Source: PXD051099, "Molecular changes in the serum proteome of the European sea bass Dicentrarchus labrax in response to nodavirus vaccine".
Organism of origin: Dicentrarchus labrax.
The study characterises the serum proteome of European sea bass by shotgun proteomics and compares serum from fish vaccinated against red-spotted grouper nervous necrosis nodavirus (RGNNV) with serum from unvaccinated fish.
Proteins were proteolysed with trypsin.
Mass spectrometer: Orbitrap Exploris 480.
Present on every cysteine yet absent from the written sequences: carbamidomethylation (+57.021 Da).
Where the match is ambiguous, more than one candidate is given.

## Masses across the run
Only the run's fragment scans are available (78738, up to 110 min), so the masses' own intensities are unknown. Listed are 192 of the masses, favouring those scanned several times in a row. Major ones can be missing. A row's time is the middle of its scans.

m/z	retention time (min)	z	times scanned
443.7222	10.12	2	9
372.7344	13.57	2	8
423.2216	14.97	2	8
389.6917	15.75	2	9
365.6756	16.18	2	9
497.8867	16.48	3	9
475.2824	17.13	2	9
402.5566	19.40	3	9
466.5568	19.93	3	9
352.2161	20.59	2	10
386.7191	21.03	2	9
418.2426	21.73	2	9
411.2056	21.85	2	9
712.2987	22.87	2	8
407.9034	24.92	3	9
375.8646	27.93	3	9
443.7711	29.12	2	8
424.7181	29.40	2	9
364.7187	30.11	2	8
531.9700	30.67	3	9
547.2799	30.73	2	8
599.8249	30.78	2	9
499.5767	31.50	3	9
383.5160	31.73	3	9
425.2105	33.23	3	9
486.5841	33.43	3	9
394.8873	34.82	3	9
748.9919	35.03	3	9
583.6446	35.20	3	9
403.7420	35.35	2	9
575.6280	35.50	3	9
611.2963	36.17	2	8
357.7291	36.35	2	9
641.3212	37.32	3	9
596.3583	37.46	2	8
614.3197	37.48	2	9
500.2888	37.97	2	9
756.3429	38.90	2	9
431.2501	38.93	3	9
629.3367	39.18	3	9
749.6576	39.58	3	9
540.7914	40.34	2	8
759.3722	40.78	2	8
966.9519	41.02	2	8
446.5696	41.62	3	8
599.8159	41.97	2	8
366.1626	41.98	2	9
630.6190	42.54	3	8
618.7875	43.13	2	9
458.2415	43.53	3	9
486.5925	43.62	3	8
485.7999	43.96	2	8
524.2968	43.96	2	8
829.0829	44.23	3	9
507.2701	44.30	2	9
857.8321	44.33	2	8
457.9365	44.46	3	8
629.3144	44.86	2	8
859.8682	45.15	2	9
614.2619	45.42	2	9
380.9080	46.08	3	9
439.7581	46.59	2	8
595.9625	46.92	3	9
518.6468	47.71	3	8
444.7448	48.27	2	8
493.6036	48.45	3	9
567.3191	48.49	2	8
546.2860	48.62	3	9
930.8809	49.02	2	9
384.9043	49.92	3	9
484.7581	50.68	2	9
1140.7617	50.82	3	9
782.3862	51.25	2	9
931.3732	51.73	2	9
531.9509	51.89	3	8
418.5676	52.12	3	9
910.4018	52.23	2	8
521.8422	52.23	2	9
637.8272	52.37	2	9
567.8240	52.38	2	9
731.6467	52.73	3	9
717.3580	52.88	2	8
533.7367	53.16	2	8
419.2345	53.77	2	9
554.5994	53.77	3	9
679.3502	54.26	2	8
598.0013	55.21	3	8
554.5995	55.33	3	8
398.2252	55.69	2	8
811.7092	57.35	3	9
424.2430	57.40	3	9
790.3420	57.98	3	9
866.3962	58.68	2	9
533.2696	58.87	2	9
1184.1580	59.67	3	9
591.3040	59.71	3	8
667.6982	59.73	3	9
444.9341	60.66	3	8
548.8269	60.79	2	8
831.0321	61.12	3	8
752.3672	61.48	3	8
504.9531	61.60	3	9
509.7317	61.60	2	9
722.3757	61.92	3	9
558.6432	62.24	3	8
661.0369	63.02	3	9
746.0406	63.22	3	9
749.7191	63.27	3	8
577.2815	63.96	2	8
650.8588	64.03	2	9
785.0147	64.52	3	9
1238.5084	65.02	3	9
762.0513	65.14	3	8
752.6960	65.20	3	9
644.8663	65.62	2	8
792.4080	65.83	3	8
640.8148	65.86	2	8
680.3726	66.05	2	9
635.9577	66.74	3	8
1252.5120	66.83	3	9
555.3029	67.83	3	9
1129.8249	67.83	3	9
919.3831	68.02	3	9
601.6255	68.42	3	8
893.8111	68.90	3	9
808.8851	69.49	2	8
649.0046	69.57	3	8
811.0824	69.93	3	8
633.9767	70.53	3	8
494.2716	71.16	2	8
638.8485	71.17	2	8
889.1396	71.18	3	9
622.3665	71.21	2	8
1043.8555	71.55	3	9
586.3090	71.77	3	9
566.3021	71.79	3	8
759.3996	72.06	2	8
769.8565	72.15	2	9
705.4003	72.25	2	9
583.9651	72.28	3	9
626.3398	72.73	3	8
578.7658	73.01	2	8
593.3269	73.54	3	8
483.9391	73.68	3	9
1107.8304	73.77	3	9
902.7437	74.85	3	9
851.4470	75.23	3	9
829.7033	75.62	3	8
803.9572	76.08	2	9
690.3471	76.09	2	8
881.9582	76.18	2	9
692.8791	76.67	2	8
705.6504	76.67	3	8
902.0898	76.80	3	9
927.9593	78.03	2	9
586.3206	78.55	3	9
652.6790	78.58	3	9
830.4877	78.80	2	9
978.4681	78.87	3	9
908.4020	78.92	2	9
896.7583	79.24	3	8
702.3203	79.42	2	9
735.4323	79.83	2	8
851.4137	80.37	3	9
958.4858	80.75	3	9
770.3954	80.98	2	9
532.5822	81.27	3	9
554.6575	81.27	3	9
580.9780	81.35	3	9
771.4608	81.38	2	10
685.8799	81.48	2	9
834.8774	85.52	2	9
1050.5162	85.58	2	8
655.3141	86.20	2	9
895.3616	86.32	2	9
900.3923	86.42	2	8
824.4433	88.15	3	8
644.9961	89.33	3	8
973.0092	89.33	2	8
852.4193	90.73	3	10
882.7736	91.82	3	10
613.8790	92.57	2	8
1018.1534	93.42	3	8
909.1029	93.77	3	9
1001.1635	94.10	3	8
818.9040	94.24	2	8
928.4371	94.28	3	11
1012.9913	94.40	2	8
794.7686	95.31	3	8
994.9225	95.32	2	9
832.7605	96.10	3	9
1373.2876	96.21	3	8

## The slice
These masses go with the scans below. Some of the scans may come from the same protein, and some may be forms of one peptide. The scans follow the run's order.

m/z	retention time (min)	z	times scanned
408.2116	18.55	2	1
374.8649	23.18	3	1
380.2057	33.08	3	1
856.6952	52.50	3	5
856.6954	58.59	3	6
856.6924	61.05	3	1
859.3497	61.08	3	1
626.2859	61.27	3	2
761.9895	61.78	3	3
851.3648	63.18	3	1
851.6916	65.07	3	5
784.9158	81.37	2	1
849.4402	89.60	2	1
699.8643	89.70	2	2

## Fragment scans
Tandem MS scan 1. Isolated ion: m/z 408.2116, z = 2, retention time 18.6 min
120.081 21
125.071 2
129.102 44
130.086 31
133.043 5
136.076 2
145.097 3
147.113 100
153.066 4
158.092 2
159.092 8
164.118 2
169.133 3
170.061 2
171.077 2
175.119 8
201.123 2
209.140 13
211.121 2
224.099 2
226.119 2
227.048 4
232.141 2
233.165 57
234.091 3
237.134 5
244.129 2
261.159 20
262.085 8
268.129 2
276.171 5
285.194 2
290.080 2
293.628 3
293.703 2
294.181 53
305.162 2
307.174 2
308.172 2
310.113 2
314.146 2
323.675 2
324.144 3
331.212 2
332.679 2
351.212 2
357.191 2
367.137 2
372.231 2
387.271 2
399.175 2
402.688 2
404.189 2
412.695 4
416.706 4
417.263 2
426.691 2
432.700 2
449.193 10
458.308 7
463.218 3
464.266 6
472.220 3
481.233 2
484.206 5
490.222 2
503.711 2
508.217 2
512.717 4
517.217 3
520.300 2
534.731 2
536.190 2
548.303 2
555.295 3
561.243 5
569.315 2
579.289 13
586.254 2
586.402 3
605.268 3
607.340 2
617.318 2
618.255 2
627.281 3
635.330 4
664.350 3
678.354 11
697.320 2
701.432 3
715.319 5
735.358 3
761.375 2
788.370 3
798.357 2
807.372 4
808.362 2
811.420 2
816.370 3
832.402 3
Top hit: HVDAAFR
How sure: 45%
Labelled peaks: y1 (175.119) | y4 (464.266) | y5 (579.289) | y6 (678.354) | b2 (237.134) | y1-NH3 (158.092) | y2-NH3 (305.162) | a2 (209.140) | imm. F (120.081)

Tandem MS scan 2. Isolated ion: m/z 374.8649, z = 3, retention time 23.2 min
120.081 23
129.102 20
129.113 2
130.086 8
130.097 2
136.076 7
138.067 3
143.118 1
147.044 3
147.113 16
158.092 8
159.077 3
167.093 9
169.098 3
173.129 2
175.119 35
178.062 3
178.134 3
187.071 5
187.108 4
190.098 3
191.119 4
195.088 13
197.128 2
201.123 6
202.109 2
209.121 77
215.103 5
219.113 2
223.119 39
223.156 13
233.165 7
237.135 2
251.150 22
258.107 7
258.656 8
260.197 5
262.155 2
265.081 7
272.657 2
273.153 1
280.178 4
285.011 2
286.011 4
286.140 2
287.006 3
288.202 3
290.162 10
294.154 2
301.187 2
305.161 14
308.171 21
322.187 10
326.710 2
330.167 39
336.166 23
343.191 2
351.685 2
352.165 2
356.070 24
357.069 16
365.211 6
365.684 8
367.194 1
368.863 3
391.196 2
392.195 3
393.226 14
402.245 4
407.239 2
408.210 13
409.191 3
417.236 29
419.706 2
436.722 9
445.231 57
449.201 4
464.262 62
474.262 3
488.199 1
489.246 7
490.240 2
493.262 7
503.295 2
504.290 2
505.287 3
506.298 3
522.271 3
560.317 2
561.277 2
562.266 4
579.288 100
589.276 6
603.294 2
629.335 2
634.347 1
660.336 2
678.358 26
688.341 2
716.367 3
Top hit: HLGHVDAAFR
How sure: 99%
Labelled peaks: y1 (175.119) | y2 (322.187) | y3 (393.226) | y4 (464.262) | y5 (579.288) | y6 (678.358) | y7++ (408.210) | y8++ (436.722) | y9++ (493.262) | b2 (251.150) | b3 (308.171) | b4 (445.231) | b4++ (223.119) | b6++ (330.167) | b7++ (365.684) | y1-NH3 (158.092) | y2-NH3 (305.161) | y5-H2O (561.277) | y5-NH3 (562.266) | b3-H2O (290.162) | b8-H2O++ (392.195) | a2 (223.156) | a3 (280.178) | a4 (417.236) | precursor-H2O+++ (368.863) | DA-CO internal (159.077) | GH-CO internal (167.093) | DA internal (187.071) | VD-CO internal (187.108) | AF-CO internal (191.119) | GH internal (195.088) | VD internal (215.103) | AF internal (219.113) | HV internal (237.135) | DAA internal (258.107) | VDA internal (286.140) | GHV internal (294.154) | HVD internal (352.165) | LGHV internal (407.239) | imm. F (120.081) | imm. R (129.113)

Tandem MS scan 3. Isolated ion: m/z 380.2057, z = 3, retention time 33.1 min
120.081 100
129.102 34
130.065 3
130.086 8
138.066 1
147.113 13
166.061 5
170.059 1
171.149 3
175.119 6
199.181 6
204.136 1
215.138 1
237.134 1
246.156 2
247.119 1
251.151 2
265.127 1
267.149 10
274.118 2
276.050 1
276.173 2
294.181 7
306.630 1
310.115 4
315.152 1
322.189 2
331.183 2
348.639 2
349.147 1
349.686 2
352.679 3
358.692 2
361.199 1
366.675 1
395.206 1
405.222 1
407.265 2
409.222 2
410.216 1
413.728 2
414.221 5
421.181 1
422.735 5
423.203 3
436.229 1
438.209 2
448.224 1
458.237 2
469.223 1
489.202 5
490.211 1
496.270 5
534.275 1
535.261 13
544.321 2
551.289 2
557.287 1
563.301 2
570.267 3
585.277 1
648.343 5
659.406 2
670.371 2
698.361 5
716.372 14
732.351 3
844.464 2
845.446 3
Top hit: FFKGDHLFK
How sure: 99%
Labelled peaks: y1 (147.113) | y2 (294.181) | y3 (407.265) | y3++ (204.136) | y4 (544.321) | y6 (716.372) | y6++ (358.692) | y7 (844.464) | y7++ (422.735) | y8++ (496.270) | y8+++ (331.183) | b6 (732.351) | b6++ (366.675) | y1-H2O (129.102) | y1-NH3 (130.086) | y6-H2O (698.361) | y6-H2O++ (349.686) | y7-H2O++ (413.728) | b3-H2O (405.222) | a2 (267.149) | HL internal (251.151) | GDH internal (310.115) | KGDH internal (438.209) | imm. F (120.081)

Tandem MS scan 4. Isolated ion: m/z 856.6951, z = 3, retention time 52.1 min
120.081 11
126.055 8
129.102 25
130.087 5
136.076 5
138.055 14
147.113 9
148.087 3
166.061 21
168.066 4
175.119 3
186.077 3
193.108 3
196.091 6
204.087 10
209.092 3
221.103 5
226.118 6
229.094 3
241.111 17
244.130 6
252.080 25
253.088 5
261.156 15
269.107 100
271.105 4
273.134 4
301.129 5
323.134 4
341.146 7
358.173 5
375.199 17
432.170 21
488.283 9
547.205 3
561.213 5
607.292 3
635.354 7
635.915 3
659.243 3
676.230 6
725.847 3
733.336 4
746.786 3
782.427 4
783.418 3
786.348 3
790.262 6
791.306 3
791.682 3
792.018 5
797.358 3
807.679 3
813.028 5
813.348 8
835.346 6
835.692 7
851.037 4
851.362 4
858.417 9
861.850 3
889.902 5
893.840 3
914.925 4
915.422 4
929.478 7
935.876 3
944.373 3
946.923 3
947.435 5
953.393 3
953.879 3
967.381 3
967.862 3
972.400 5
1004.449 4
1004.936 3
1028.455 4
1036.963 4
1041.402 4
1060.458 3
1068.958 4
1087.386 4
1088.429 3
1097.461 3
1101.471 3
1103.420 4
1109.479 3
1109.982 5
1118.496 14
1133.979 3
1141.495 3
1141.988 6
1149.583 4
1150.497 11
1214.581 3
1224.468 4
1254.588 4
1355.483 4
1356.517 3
Top hit: MHYEDNPTDHDHM(+15.99)FFFLNNK
How sure: 99%
Labelled peaks: y1 (147.113) | y2 (261.156) | y3 (375.199) | y4 (488.283) | y5 (635.354) | y6 (782.427) | y7 (929.478) | y9++ (607.292) | y11++ (733.336) | y14++ (889.902) | y15++ (946.923) | y16++ (1004.449) | y17++ (1068.958) | y18++ (1150.497) | b2 (269.107) | b3 (432.170) | b4 (561.213) | b5 (676.230) | b9 (1103.420) | b11 (1355.483) | b12++ (746.786) | b14++ (893.840) | b15++ (967.381) | b17++ (1097.461) | y1-H2O (129.102) | y1-NH3 (130.087) | y2-NH3 (244.130) | y3-NH3 (358.173) | y9-CH4SO (1149.583) | y15-CH4SO++ (914.925) | y17-CH4SO++ (1036.963) | y17-NH3++ (1060.458) | y18-CH4SO++ (1118.496) | y18-H2O++ (1141.495) | y18-NH3++ (1141.988) | b17-H2O++ (1088.429) | a2 (241.111) | NN internal (229.094) | HY-CO internal (273.134) | HY internal (301.129) | imm. F (120.081) | imm. Y (136.076) | y15-CH4SO++ M+1 (915.422)

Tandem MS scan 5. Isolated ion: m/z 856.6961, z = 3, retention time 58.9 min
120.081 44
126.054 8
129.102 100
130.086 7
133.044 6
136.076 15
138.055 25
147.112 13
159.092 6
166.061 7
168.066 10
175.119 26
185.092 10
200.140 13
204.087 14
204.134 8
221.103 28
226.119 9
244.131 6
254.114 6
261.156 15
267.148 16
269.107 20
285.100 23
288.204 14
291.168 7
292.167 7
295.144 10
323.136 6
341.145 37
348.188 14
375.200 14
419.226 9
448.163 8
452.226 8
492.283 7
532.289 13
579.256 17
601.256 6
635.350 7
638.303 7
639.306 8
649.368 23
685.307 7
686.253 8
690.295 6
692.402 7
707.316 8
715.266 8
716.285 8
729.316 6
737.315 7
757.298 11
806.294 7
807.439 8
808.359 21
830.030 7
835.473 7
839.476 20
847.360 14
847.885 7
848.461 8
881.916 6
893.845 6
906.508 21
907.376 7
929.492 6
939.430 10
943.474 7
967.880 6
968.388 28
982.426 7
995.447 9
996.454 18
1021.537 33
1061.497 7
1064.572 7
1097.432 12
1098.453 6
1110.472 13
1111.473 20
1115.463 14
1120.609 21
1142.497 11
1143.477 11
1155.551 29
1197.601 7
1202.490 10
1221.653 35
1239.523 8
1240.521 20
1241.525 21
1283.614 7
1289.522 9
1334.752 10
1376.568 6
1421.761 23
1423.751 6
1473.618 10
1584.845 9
The same precursor as scan 4, but 7 min later. A modification may sit on another residue here, which would move the fragments between the two sites. Recurring here: that scan's b14++, y1, y2, y3, y5 and y7.
Top hit: M(+15.99)HYEDNPTDHDHMFFFLNNK
How sure: 99%
Labelled peaks: y1 (147.112) | y2 (261.156) | y3 (375.200) | y5 (635.350) | y7 (929.492) | y9 (1197.601) | y14++ (881.916) | y16++ (996.454) | y18++ (1142.497) | b2 (285.100) | b3 (448.163) | b11++ (686.253) | b14++ (893.845) | b17++ (1097.432) | y1-H2O (129.102) | y1-NH3 (130.086) | y2-NH3 (244.131) | b2-CH4SO (221.103) | b19-H2O++ (1202.490) | imm. F (120.081) | imm. Y (136.076)
Probably co-isolated: FFSSGCAPGADPSSSFCTQCAGSGK/3 at m/z 857.35, with y2 (204.134) | y3 (291.168) | b2 (295.144) | y4 (348.188) | y5 (419.226) | y6 (579.256) | y7 (707.316) | b7 (757.298) | y8 (808.359) | y10 (1115.463) | y12 (1289.522) | y13 (1376.568) | y14 (1473.618)

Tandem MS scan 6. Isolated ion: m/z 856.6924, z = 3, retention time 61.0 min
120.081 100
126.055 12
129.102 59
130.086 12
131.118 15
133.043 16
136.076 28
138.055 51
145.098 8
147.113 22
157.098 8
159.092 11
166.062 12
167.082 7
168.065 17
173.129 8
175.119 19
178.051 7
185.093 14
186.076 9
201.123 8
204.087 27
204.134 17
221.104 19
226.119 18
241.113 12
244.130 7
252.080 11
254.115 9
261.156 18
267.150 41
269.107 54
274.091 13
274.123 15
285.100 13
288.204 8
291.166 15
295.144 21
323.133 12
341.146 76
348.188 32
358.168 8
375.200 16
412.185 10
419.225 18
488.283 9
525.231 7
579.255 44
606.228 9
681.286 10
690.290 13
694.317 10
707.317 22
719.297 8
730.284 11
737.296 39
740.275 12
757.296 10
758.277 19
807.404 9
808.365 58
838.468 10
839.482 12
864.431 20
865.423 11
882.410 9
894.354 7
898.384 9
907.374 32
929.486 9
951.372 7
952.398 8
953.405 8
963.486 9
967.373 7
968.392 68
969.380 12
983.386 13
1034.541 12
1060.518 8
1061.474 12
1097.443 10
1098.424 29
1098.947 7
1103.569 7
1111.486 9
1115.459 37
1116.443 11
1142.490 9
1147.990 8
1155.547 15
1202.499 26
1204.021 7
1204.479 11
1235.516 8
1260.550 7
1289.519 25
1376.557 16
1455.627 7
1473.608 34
The same precursor as scan 4, but 9 min later. Shared peaks include scan 4's b2, b15++, b17++, y1, y2, y3, y4 and y7.
Top hit: MHYEDNPTDHDHM(+15.99)FFFLNNK
How sure: 70%
Lower-ranked matches: M(+15.99)HYEDNPTDHDHMFFFLNNK (20%)
Labelled peaks (top candidate): y1 (147.113) | y2 (261.156) | y3 (375.200) | y4 (488.283) | y7 (929.486) | b2 (269.107) | b15++ (967.373) | b17++ (1097.443) | y1-H2O (129.102) | y1-NH3 (130.086) | y2-NH3 (244.130) | a2 (241.113) | imm. F (120.081) | imm. Y (136.076)
Probably co-isolated: FFSSGCAPGADPSSSFCTQCAGSGK/3 at m/z 857.35, with y2 (204.134) | y3 (291.166) | b2 (295.144) | y4 (348.188) | y5 (419.225) | y6 (579.255) | y7 (707.317) | b7 (757.296) | y8 (808.365) | y9 (968.392) | y10 (1115.459) | y11 (1202.499) | y12 (1289.519) | y13 (1376.557) | y14 (1473.608)

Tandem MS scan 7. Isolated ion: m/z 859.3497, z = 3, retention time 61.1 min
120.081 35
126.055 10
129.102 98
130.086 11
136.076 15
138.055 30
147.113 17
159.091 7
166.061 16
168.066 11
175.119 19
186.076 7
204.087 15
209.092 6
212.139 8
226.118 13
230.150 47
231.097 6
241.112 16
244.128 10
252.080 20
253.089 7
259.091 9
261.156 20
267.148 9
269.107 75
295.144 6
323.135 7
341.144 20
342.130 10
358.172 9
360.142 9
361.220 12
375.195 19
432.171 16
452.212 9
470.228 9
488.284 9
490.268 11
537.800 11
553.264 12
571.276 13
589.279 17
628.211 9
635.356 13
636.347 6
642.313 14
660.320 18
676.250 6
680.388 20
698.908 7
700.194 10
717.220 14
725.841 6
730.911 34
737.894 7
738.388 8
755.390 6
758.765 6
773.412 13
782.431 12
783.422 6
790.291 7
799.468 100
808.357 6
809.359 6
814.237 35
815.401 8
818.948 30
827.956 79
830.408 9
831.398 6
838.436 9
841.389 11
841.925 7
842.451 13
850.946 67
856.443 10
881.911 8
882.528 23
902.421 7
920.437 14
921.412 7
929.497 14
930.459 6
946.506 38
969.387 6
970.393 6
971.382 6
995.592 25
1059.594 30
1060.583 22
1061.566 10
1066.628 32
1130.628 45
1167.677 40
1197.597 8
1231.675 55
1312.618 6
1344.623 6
Against scan 5, the neutral mass is about 7.96 Da heavier. Shared peaks include scan 5's y1, y2, y3, y5, y7, y9 and y14++.
Top hit: MHYEDNPTDHDHMFFFLNNK plus an aluminium ion in place of three protons (+23.958 Da), site not determined
How sure: 90%
Labelled peaks: y1 (147.113) | y2 (261.156) | y3 (375.195) | y4 (488.284) | y5 (635.356) | y6 (782.431) | y7 (929.497) | y9 (1197.597) | y10 (1312.618) | y14++ (881.911) | b2 (269.107) | b3 (432.171) | b5 (700.194) | b6 (814.237) | b12++ (758.765) | y1-H2O (129.102) | y1-NH3 (130.086) | y2-NH3 (244.128) | y3-NH3 (358.172) | a2 (241.112) | imm. F (120.081) | imm. Y (136.076)

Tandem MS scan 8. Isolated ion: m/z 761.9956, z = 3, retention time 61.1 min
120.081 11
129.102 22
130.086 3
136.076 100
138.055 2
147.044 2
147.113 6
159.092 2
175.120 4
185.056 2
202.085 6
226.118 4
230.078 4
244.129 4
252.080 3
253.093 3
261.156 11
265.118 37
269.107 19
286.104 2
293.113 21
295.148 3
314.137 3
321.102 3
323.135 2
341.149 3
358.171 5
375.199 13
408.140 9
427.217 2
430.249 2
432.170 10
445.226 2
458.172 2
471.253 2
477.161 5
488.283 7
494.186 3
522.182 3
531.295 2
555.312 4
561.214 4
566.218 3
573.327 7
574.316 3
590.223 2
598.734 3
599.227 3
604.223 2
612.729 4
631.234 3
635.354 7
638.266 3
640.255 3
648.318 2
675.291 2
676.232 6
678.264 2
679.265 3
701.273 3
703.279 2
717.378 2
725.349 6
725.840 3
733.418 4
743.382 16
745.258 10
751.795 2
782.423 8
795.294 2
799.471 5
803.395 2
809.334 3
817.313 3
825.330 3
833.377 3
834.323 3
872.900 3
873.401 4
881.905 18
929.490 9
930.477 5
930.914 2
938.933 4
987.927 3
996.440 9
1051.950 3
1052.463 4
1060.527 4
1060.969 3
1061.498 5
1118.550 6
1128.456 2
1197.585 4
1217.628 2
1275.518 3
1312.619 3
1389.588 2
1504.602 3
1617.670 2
Compared with scan 4, the neutral mass is about 284.10 Da lighter. Recurring here: scan 4's y1, y2, y3, y4, y5, y6 and y7. Shifted by that mass, divided by the ion's charge: that scan's b14++ to 751.795 (b12++ here), b15++ to 825.330 (b13++ here).
Top hit: YEDNPTDHDHMFFFLNNK
How sure: 99%
Labelled peaks: y1 (147.113) | y2 (261.156) | y3 (375.199) | y4 (488.283) | y5 (635.354) | y6 (782.423) | y7 (929.490) | y8 (1060.527) | y9 (1197.585) | y10 (1312.619) | y11++ (725.349) | y13++ (833.377) | y14++ (881.905) | y15++ (938.933) | y16++ (996.440) | y17++ (1060.969) | b2 (293.113) | b3 (408.140) | b4 (522.182) | b10++ (612.729) | b11++ (678.264) | b12++ (751.795) | b13++ (825.330) | y1-H2O (129.102) | y1-NH3 (130.086) | y2-NH3 (244.129) | y3-NH3 (358.171) | y4-NH3 (471.253) | y14-H2O++ (872.900) | y14-NH3++ (873.401) | y16-NH3++ (987.927) | y17-H2O++ (1051.950) | y17-NH3++ (1052.463) | b7-H2O (817.313) | b10-NH3++ (604.223) | a2 (265.118) | a4 (494.186) | DN internal (230.078) | DH internal (253.093) | HM internal (269.107) | PTD internal (314.137) | PTDHD internal (566.218) | PTDHDH internal (703.279) | imm. F (120.081) | imm. Y (136.076)

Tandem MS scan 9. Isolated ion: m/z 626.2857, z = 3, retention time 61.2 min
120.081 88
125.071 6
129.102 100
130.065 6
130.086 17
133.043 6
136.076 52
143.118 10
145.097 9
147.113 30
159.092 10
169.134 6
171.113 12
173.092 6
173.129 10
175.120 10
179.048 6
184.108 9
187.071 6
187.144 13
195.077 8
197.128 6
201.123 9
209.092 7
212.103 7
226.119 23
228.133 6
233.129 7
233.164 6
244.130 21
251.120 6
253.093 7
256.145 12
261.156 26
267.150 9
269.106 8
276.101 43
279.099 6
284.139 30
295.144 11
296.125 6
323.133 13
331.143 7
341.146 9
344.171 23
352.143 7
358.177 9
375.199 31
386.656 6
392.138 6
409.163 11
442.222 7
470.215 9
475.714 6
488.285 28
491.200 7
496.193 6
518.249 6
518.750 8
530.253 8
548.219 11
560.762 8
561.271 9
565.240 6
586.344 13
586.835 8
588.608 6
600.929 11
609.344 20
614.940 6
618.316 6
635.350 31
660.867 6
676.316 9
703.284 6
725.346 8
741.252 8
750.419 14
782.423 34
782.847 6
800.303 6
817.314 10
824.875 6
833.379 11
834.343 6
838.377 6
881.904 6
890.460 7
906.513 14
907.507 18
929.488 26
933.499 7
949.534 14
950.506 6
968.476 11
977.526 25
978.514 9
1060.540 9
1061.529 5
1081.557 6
Relative to scan 8, the neutral mass is about 407.13 Da lighter. Shared peaks include that scan's y4, y5, y6, y7, y8, y11++, y13++ and y14++. Shifted by that mass, divided by the ion's charge: that scan's b10++ to 409.163 (b7++ here), b12++ to 548.219 (b9++ here).
Top hit: NPTDHDHMFFFLNNK
How sure: 99%
Labelled peaks: y1 (147.113) | y2 (261.156) | y3 (375.199) | y4 (488.285) | y5 (635.350) | y6 (782.423) | y7 (929.488) | y8 (1060.540) | y11++ (725.346) | y12++ (782.847) | y13++ (833.379) | y14++ (881.904) | b2 (212.103) | b5 (565.240) | b7 (817.314) | b7++ (409.163) | b9++ (548.219) | y1-H2O (129.102) | y1-NH3 (130.086) | y2-NH3 (244.130) | y3-NH3 (358.177) | y5-NH3 (618.316) | y13-NH3++ (824.875) | b2-NH3 (195.077) | b3-H2O (295.144) | b3-NH3 (296.125) | b7-NH3 (800.303) | a2 (184.108) | PTDHDH internal (703.284) | imm. F (120.081)

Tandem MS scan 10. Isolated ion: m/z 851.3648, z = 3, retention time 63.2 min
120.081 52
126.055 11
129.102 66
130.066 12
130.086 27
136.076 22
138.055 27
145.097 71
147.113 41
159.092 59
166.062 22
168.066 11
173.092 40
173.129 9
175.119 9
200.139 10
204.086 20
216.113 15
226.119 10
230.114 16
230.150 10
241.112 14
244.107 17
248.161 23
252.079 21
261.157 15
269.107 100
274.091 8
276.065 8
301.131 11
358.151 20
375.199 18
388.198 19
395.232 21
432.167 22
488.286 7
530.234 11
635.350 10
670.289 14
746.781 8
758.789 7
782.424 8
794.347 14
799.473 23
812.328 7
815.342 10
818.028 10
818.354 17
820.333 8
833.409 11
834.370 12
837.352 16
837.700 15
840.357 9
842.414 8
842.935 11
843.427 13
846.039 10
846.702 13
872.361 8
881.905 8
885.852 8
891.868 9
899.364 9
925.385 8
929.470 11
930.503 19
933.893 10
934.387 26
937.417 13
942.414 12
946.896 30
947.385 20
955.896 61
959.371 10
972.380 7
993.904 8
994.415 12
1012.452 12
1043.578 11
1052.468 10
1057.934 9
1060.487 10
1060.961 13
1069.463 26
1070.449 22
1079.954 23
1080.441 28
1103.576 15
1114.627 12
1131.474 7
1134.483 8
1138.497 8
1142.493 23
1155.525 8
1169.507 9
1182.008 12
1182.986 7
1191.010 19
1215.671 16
Relative to scan 4, this peptide measures about 15.99 Da lighter. Shared peaks include scan 4's b3, b12++, y1, y2, y3, y4, y5 and y6. Shifted by that mass, divided by the ion's charge: scan 4's b15++ to 959.371, y14++ to 881.905, y17++ to 1060.961, y18++ to 1142.493.
Top hit: MHYEDNPTDHDHMFFFLNNK
How sure: 99%
Labelled peaks: y1 (147.113) | y2 (261.157) | y3 (375.199) | y4 (488.286) | y5 (635.350) | y6 (782.424) | y14++ (881.905) | y17++ (1060.961) | y18++ (1142.493) | b2 (269.107) | b3 (432.167) | b12++ (746.781) | b15++ (959.371) | y1-H2O (129.102) | y1-NH3 (130.086) | b17-H2O++ (1080.441) | a2 (241.112) | imm. F (120.081) | imm. Y (136.076)

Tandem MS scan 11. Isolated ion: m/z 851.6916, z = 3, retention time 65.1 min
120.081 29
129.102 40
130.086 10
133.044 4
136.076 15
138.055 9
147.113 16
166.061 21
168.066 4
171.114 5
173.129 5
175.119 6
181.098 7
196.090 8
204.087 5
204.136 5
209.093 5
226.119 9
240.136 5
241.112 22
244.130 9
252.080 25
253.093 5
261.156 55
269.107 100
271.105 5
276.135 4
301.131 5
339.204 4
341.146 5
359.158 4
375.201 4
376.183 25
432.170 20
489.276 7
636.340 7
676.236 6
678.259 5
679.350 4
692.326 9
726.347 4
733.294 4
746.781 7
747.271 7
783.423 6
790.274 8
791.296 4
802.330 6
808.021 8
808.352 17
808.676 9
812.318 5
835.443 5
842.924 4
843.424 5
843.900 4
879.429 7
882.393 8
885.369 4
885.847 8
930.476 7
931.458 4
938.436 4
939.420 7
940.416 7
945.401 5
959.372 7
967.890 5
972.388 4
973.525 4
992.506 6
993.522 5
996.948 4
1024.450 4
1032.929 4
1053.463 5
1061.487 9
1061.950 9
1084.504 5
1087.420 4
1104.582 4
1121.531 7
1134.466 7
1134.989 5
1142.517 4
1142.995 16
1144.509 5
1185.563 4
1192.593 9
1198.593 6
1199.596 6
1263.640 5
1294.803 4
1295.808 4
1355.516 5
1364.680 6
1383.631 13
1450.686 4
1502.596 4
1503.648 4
Compared with scan 10, the neutral mass is about 0.98 Da heavier. The peaks in common include scan 10's b2, b3, b12++, b15++, y1 and y2. Shifted by that mass, divided by the ion's charge: that scan's y3 to 376.183, y4 to 489.276, y5 to 636.340, y14++ to 882.393, y18++ to 1142.995.
Top hit: MHYEDNPTDHDHMFFFLN(+0.98)NK
How sure: 95%
Labelled peaks: y1 (147.113) | y2 (261.156) | y3 (376.183) | y4 (489.276) | y5 (636.340) | y7 (930.476) | y9 (1198.593) | y11 (1450.686) | y14++ (882.393) | y15++ (939.420) | y16++ (996.948) | y18++ (1142.995) | b2 (269.107) | b3 (432.170) | b5 (676.236) | b6 (790.274) | b11 (1355.516) | b11++ (678.259) | b12++ (746.781) | b14++ (885.847) | b15++ (959.372) | y1-H2O (129.102) | y1-NH3 (130.086) | y2-NH3 (244.130) | y3-NH3 (359.158) | y18-NH3++ (1134.466) | a2 (241.112) | DH internal (253.093) | HY internal (301.131) | imm. F (120.081) | imm. Y (136.076) | y9 M+1 (1199.596)

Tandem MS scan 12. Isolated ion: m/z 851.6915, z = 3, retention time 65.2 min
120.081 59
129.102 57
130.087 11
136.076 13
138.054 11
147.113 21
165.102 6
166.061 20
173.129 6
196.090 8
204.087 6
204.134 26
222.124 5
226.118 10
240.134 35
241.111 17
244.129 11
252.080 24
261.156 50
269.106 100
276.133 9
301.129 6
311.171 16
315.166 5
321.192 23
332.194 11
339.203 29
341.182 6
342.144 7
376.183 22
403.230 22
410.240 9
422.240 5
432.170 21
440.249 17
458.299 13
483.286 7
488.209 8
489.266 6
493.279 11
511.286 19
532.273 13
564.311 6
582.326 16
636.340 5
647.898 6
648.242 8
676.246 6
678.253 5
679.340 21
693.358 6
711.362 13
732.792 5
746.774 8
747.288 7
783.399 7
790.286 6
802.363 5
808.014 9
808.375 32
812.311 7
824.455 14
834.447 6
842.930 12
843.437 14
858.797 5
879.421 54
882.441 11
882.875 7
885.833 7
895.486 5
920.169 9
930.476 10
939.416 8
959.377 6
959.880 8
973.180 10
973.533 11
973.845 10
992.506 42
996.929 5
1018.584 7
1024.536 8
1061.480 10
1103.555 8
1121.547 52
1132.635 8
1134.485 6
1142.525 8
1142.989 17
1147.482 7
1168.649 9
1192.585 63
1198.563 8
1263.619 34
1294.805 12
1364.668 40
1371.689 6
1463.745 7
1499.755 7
The same precursor as scan 11 and at about the same time. Shared peaks include scan 11's y2, y3, y4, y5, y7, y15++, y16++ and y18++.
Top hit: MHYEDNPTDHDHMFFFLN(+0.98)NK
How sure: 98%
Labelled peaks: y1 (147.113) | y2 (261.156) | y3 (376.183) | y4 (489.266) | y5 (636.340) | y6 (783.399) | y7 (930.476) | y9 (1198.563) | y15++ (939.416) | y16++ (996.929) | y18++ (1142.989) | y19+++ (808.014) | b2 (269.106) | b3 (432.170) | b5 (676.246) | b6 (790.286) | b11++ (678.253) | b12++ (746.774) | b13++ (812.311) | b14++ (885.833) | b15++ (959.377) | y1-H2O (129.102) | y1-NH3 (130.087) | y2-NH3 (244.129) | y18-NH3++ (1134.485) | a2 (241.111) | a5 (648.242) | imm. F (120.081) | imm. Y (136.076) | b15++ M+1 (959.880)

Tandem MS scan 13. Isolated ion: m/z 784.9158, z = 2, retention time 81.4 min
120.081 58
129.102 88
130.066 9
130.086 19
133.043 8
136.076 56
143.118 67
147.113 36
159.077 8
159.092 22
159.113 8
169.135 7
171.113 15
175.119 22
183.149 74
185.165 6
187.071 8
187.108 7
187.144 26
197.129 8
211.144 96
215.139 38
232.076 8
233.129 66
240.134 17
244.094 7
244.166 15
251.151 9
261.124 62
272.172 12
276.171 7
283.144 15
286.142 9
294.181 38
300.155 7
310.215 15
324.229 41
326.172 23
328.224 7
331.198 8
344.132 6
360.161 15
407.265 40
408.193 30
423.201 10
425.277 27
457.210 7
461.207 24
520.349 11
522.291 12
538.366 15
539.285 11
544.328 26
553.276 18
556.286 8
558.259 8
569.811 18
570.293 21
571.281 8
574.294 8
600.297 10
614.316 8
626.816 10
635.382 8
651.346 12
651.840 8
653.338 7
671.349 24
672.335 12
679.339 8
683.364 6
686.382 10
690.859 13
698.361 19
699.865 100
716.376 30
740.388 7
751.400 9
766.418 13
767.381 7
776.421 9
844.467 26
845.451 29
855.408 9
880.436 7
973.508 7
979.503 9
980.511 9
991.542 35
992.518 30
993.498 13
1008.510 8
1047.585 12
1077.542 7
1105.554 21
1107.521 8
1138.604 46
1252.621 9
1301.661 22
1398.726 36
Relative to scan 3, the neutral mass is about 430.22 Da heavier. Recurring here: that scan's y1, y2, y3, y4, y6 and y7.
Top hit: GIPYFFKGDHLFK
How sure: 99%
Labelled peaks: y1 (147.113) | y2 (294.181) | y3 (407.265) | y4 (544.328) | y6 (716.376) | y7 (844.467) | y8 (991.542) | y9 (1138.604) | y9++ (569.811) | y10 (1301.661) | y10++ (651.346) | y11 (1398.726) | y11++ (699.865) | b2 (171.113) | y1-H2O (129.102) | y1-NH3 (130.086) | y2-H2O (276.171) | y6-H2O (698.361) | y11-H2O++ (690.859) | a2 (143.118) | PYF internal (408.193) | GDHL internal (423.201) | imm. F (120.081) | imm. Y (136.076)

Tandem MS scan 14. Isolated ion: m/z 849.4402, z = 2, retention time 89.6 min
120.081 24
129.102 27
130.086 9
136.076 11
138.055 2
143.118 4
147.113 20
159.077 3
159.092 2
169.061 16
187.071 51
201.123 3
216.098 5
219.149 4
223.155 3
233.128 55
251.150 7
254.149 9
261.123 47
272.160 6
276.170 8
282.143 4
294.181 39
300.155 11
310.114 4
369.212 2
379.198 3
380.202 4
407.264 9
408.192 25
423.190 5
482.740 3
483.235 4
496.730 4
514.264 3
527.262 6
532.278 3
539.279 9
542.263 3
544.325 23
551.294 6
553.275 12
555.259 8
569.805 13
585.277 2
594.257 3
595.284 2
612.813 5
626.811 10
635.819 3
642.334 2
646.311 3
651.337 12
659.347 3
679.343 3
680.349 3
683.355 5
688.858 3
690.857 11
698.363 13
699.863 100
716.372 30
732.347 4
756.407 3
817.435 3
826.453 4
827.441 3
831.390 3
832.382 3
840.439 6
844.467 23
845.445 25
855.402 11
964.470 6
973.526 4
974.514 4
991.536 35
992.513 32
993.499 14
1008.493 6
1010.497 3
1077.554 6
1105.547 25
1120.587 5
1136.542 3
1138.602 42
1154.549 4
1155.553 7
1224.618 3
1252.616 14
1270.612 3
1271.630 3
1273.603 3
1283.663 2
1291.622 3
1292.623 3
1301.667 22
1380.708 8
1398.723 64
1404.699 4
Against scan 13, this peptide measures about 129.05 Da heavier. Recurring here: scan 13's y7, y8, y9, y9++, y10, y10++, y11 and y11++. Shifted by that mass: that scan's b2 to 300.155 (b3 here).
Top hit: EGIPYFFKGDHLFK
How sure: 99%
Labelled peaks: y1 (147.113) | y2 (294.181) | y3 (407.264) | y4 (544.325) | y5 (659.347) | y6 (716.372) | y7 (844.467) | y8 (991.536) | y9 (1138.602) | y9++ (569.805) | y10 (1301.667) | y10++ (651.337) | y11 (1398.723) | y11++ (699.863) | y12++ (756.407) | b2 (187.071) | b3 (300.155) | b10 (1154.549) | b11 (1291.622) | b11++ (646.311) | b12 (1404.699) | y1-H2O (129.102) | y1-NH3 (130.086) | y2-H2O (276.170) | y6-H2O (698.363) | y7-H2O (826.453) | y7-NH3 (827.441) | y8-H2O (973.526) | y8-NH3 (974.514) | y9-H2O (1120.587) | y10-H2O (1283.663) | y11-H2O (1380.708) | y11-H2O++ (690.857) | b2-H2O (169.061) | b3-H2O (282.143) | b4-H2O (379.198) | b5-H2O (542.263) | b10-H2O (1136.542) | b11-H2O (1273.603) | a2 (159.077) | a3 (272.160) | precursor-H2O++ (840.439) | HL-CO internal (223.155) | PY-CO internal (233.128) | HL internal (251.150) | PY internal (261.123) | GDH internal (310.114) | PYF internal (408.192) | PYFF internal (555.259) | PYFFK internal (683.355) | imm. F (120.081) | imm. Y (136.076) | b11 M+1 (1292.623)

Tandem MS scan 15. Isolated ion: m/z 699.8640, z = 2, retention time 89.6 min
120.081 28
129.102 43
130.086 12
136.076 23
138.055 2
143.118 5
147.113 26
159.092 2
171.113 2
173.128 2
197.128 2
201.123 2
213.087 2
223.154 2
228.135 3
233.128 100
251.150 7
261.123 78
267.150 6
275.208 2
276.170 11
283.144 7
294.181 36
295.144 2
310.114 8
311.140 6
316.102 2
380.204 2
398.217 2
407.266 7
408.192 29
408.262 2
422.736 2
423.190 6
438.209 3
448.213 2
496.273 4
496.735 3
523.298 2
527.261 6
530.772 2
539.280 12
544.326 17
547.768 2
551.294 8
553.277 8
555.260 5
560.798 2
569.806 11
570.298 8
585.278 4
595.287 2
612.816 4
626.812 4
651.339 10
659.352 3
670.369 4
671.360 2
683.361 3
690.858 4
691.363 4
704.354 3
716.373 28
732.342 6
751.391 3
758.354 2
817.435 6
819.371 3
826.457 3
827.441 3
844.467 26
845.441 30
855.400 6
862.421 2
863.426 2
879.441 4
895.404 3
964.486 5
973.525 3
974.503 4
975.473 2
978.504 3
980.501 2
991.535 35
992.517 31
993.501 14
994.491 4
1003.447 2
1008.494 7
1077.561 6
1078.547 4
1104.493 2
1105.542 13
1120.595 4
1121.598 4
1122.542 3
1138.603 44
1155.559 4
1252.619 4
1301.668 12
Against scan 13, this peptide measures about 170.10 Da lighter. Recurring here: that scan's y4, y6, y7, y8, y9, y9++, y10 and y10++.
Top hit: PYFFKGDHLFK
How sure: 99%
Labelled peaks: y1 (147.113) | y2 (294.181) | y3 (407.266) | y4 (544.326) | y5 (659.352) | y6 (716.373) | y7 (844.467) | y7++ (422.736) | y8 (991.535) | y8++ (496.273) | y9 (1138.603) | y9++ (569.806) | y10 (1301.668) | y10++ (651.339) | b2 (261.123) | b3 (408.192) | b4 (555.260) | b5 (683.361) | b7 (855.400) | b8++ (496.735) | b9 (1105.542) | b9++ (553.277) | b10 (1252.619) | b10++ (626.812) | y1-H2O (129.102) | y1-NH3 (130.086) | y2-H2O (276.170) | y7-H2O (826.457) | y7-NH3 (827.441) | y8-H2O (973.525) | y8-NH3 (974.503) | y9-H2O (1120.595) | y9-H2O++ (560.798) | a2 (233.128) | a4 (527.261) | precursor-H2O++ (690.858) | HL-CO internal (223.154) | HL internal (251.150) | FF-CO internal (267.150) | YF-CO internal (283.144) | FF internal (295.144) | GDH internal (310.114) | YF internal (311.140) | HLF internal (398.217) | KGDH internal (438.209) | imm. F (120.081) | imm. Y (136.076) | precursor-H2O++ M+1 (691.363) | y9-H2O M+1 (1121.598)

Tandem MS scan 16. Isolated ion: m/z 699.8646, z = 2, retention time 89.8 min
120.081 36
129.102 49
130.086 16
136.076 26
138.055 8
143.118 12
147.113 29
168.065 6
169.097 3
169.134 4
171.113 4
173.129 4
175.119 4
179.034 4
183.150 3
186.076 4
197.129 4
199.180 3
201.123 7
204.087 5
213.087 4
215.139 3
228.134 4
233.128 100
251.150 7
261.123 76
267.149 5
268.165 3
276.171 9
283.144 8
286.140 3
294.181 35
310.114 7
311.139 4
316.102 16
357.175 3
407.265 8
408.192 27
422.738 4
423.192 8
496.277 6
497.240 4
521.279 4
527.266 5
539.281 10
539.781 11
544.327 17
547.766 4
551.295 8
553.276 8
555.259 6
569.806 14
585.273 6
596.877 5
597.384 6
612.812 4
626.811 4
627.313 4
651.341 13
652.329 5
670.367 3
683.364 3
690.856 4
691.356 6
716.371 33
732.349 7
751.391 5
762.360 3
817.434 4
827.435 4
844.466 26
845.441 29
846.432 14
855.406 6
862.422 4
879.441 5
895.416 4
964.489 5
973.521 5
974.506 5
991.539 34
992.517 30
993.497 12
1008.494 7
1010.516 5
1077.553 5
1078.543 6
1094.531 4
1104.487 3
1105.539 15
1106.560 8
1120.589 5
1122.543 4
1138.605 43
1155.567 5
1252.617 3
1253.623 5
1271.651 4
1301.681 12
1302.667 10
The same precursor as scan 15 and at about the same time. Shared peaks include that scan's y7, y7++, y8, y8++, y9, y9++, y10 and y10++.
Top hit: PYFFKGDHLFK
How sure: 99%
Labelled peaks: y1 (147.113) | y2 (294.181) | y3 (407.265) | y4 (544.327) | y6 (716.371) | y7 (844.466) | y7++ (422.738) | y8 (991.539) | y8++ (496.277) | y9 (1138.605) | y9++ (569.806) | y10 (1301.681) | y10++ (651.341) | b2 (261.123) | b3 (408.192) | b4 (555.259) | b5 (683.364) | b7 (855.406) | b9 (1105.539) | b9++ (553.276) | b10 (1252.617) | b10++ (626.811) | y1-H2O (129.102) | y1-NH3 (130.086) | y2-H2O (276.171) | y7-NH3 (827.435) | y8-H2O (973.521) | y8-NH3 (974.506) | y9-H2O (1120.589) | a2 (233.128) | a4 (527.266) | a9 (1077.553) | precursor-H2O++ (690.856) | precursor-NH3++ (691.356) | HL internal (251.150) | YF-CO internal (283.144) | GDH internal (310.114) | YF internal (311.139) | imm. F (120.081) | imm. Y (136.076) | b10++ M+1 (627.313) | b10 M+1 (1253.623)

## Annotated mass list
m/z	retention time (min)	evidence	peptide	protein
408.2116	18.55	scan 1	HVDAAFR (only a guess)	Hemopexin (D5A7I0), if the peptide is right
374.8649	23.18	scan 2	HLGHVDAAFR	Hemopexin (D5A7I0)
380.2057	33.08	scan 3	FFKGDHLFK	Hemopexin (D5A7I0)
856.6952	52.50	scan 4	MHYEDNPTDHDHM(+15.99)FFFLNNK	Hemopexin (D5A7I0)
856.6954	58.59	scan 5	M(+15.99)HYEDNPTDHDHMFFFLNNK	Hemopexin (D5A7I0)
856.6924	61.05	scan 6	MHYEDNPTDHDHM(+15.99)FFFLNNK (site uncertain)	Hemopexin (D5A7I0)
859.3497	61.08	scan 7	MHYEDNPTDHDHMFFFLNNK, carrying an aluminium ion in place of three protons (+23.958 Da) at an undetermined site	Hemopexin (D5A7I0)
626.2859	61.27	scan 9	NPTDHDHMFFFLNNK	Hemopexin (D5A7I0)
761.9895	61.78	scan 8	YEDNPTDHDHMFFFLNNK	Hemopexin (D5A7I0)
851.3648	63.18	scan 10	MHYEDNPTDHDHMFFFLNNK	Hemopexin (D5A7I0)
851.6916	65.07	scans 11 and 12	MHYEDNPTDHDHMFFFLN(+0.98)NK	Hemopexin (D5A7I0)
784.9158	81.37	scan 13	GIPYFFKGDHLFK	Hemopexin (D5A7I0)
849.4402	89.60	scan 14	EGIPYFFKGDHLFK	Hemopexin (D5A7I0)
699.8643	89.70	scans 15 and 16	PYFFKGDHLFK	Hemopexin (D5A7I0)

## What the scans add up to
- Scans 2, 3, 4, 5, 6, 7, 8, 9, 10, 11, 12, 13, 14, 15 and 16: 8 peptides of Hemopexin (D5A7I0). These scans cover residues 44-57 and 78-107 of its 427 residues. Scan 1 may belong here too.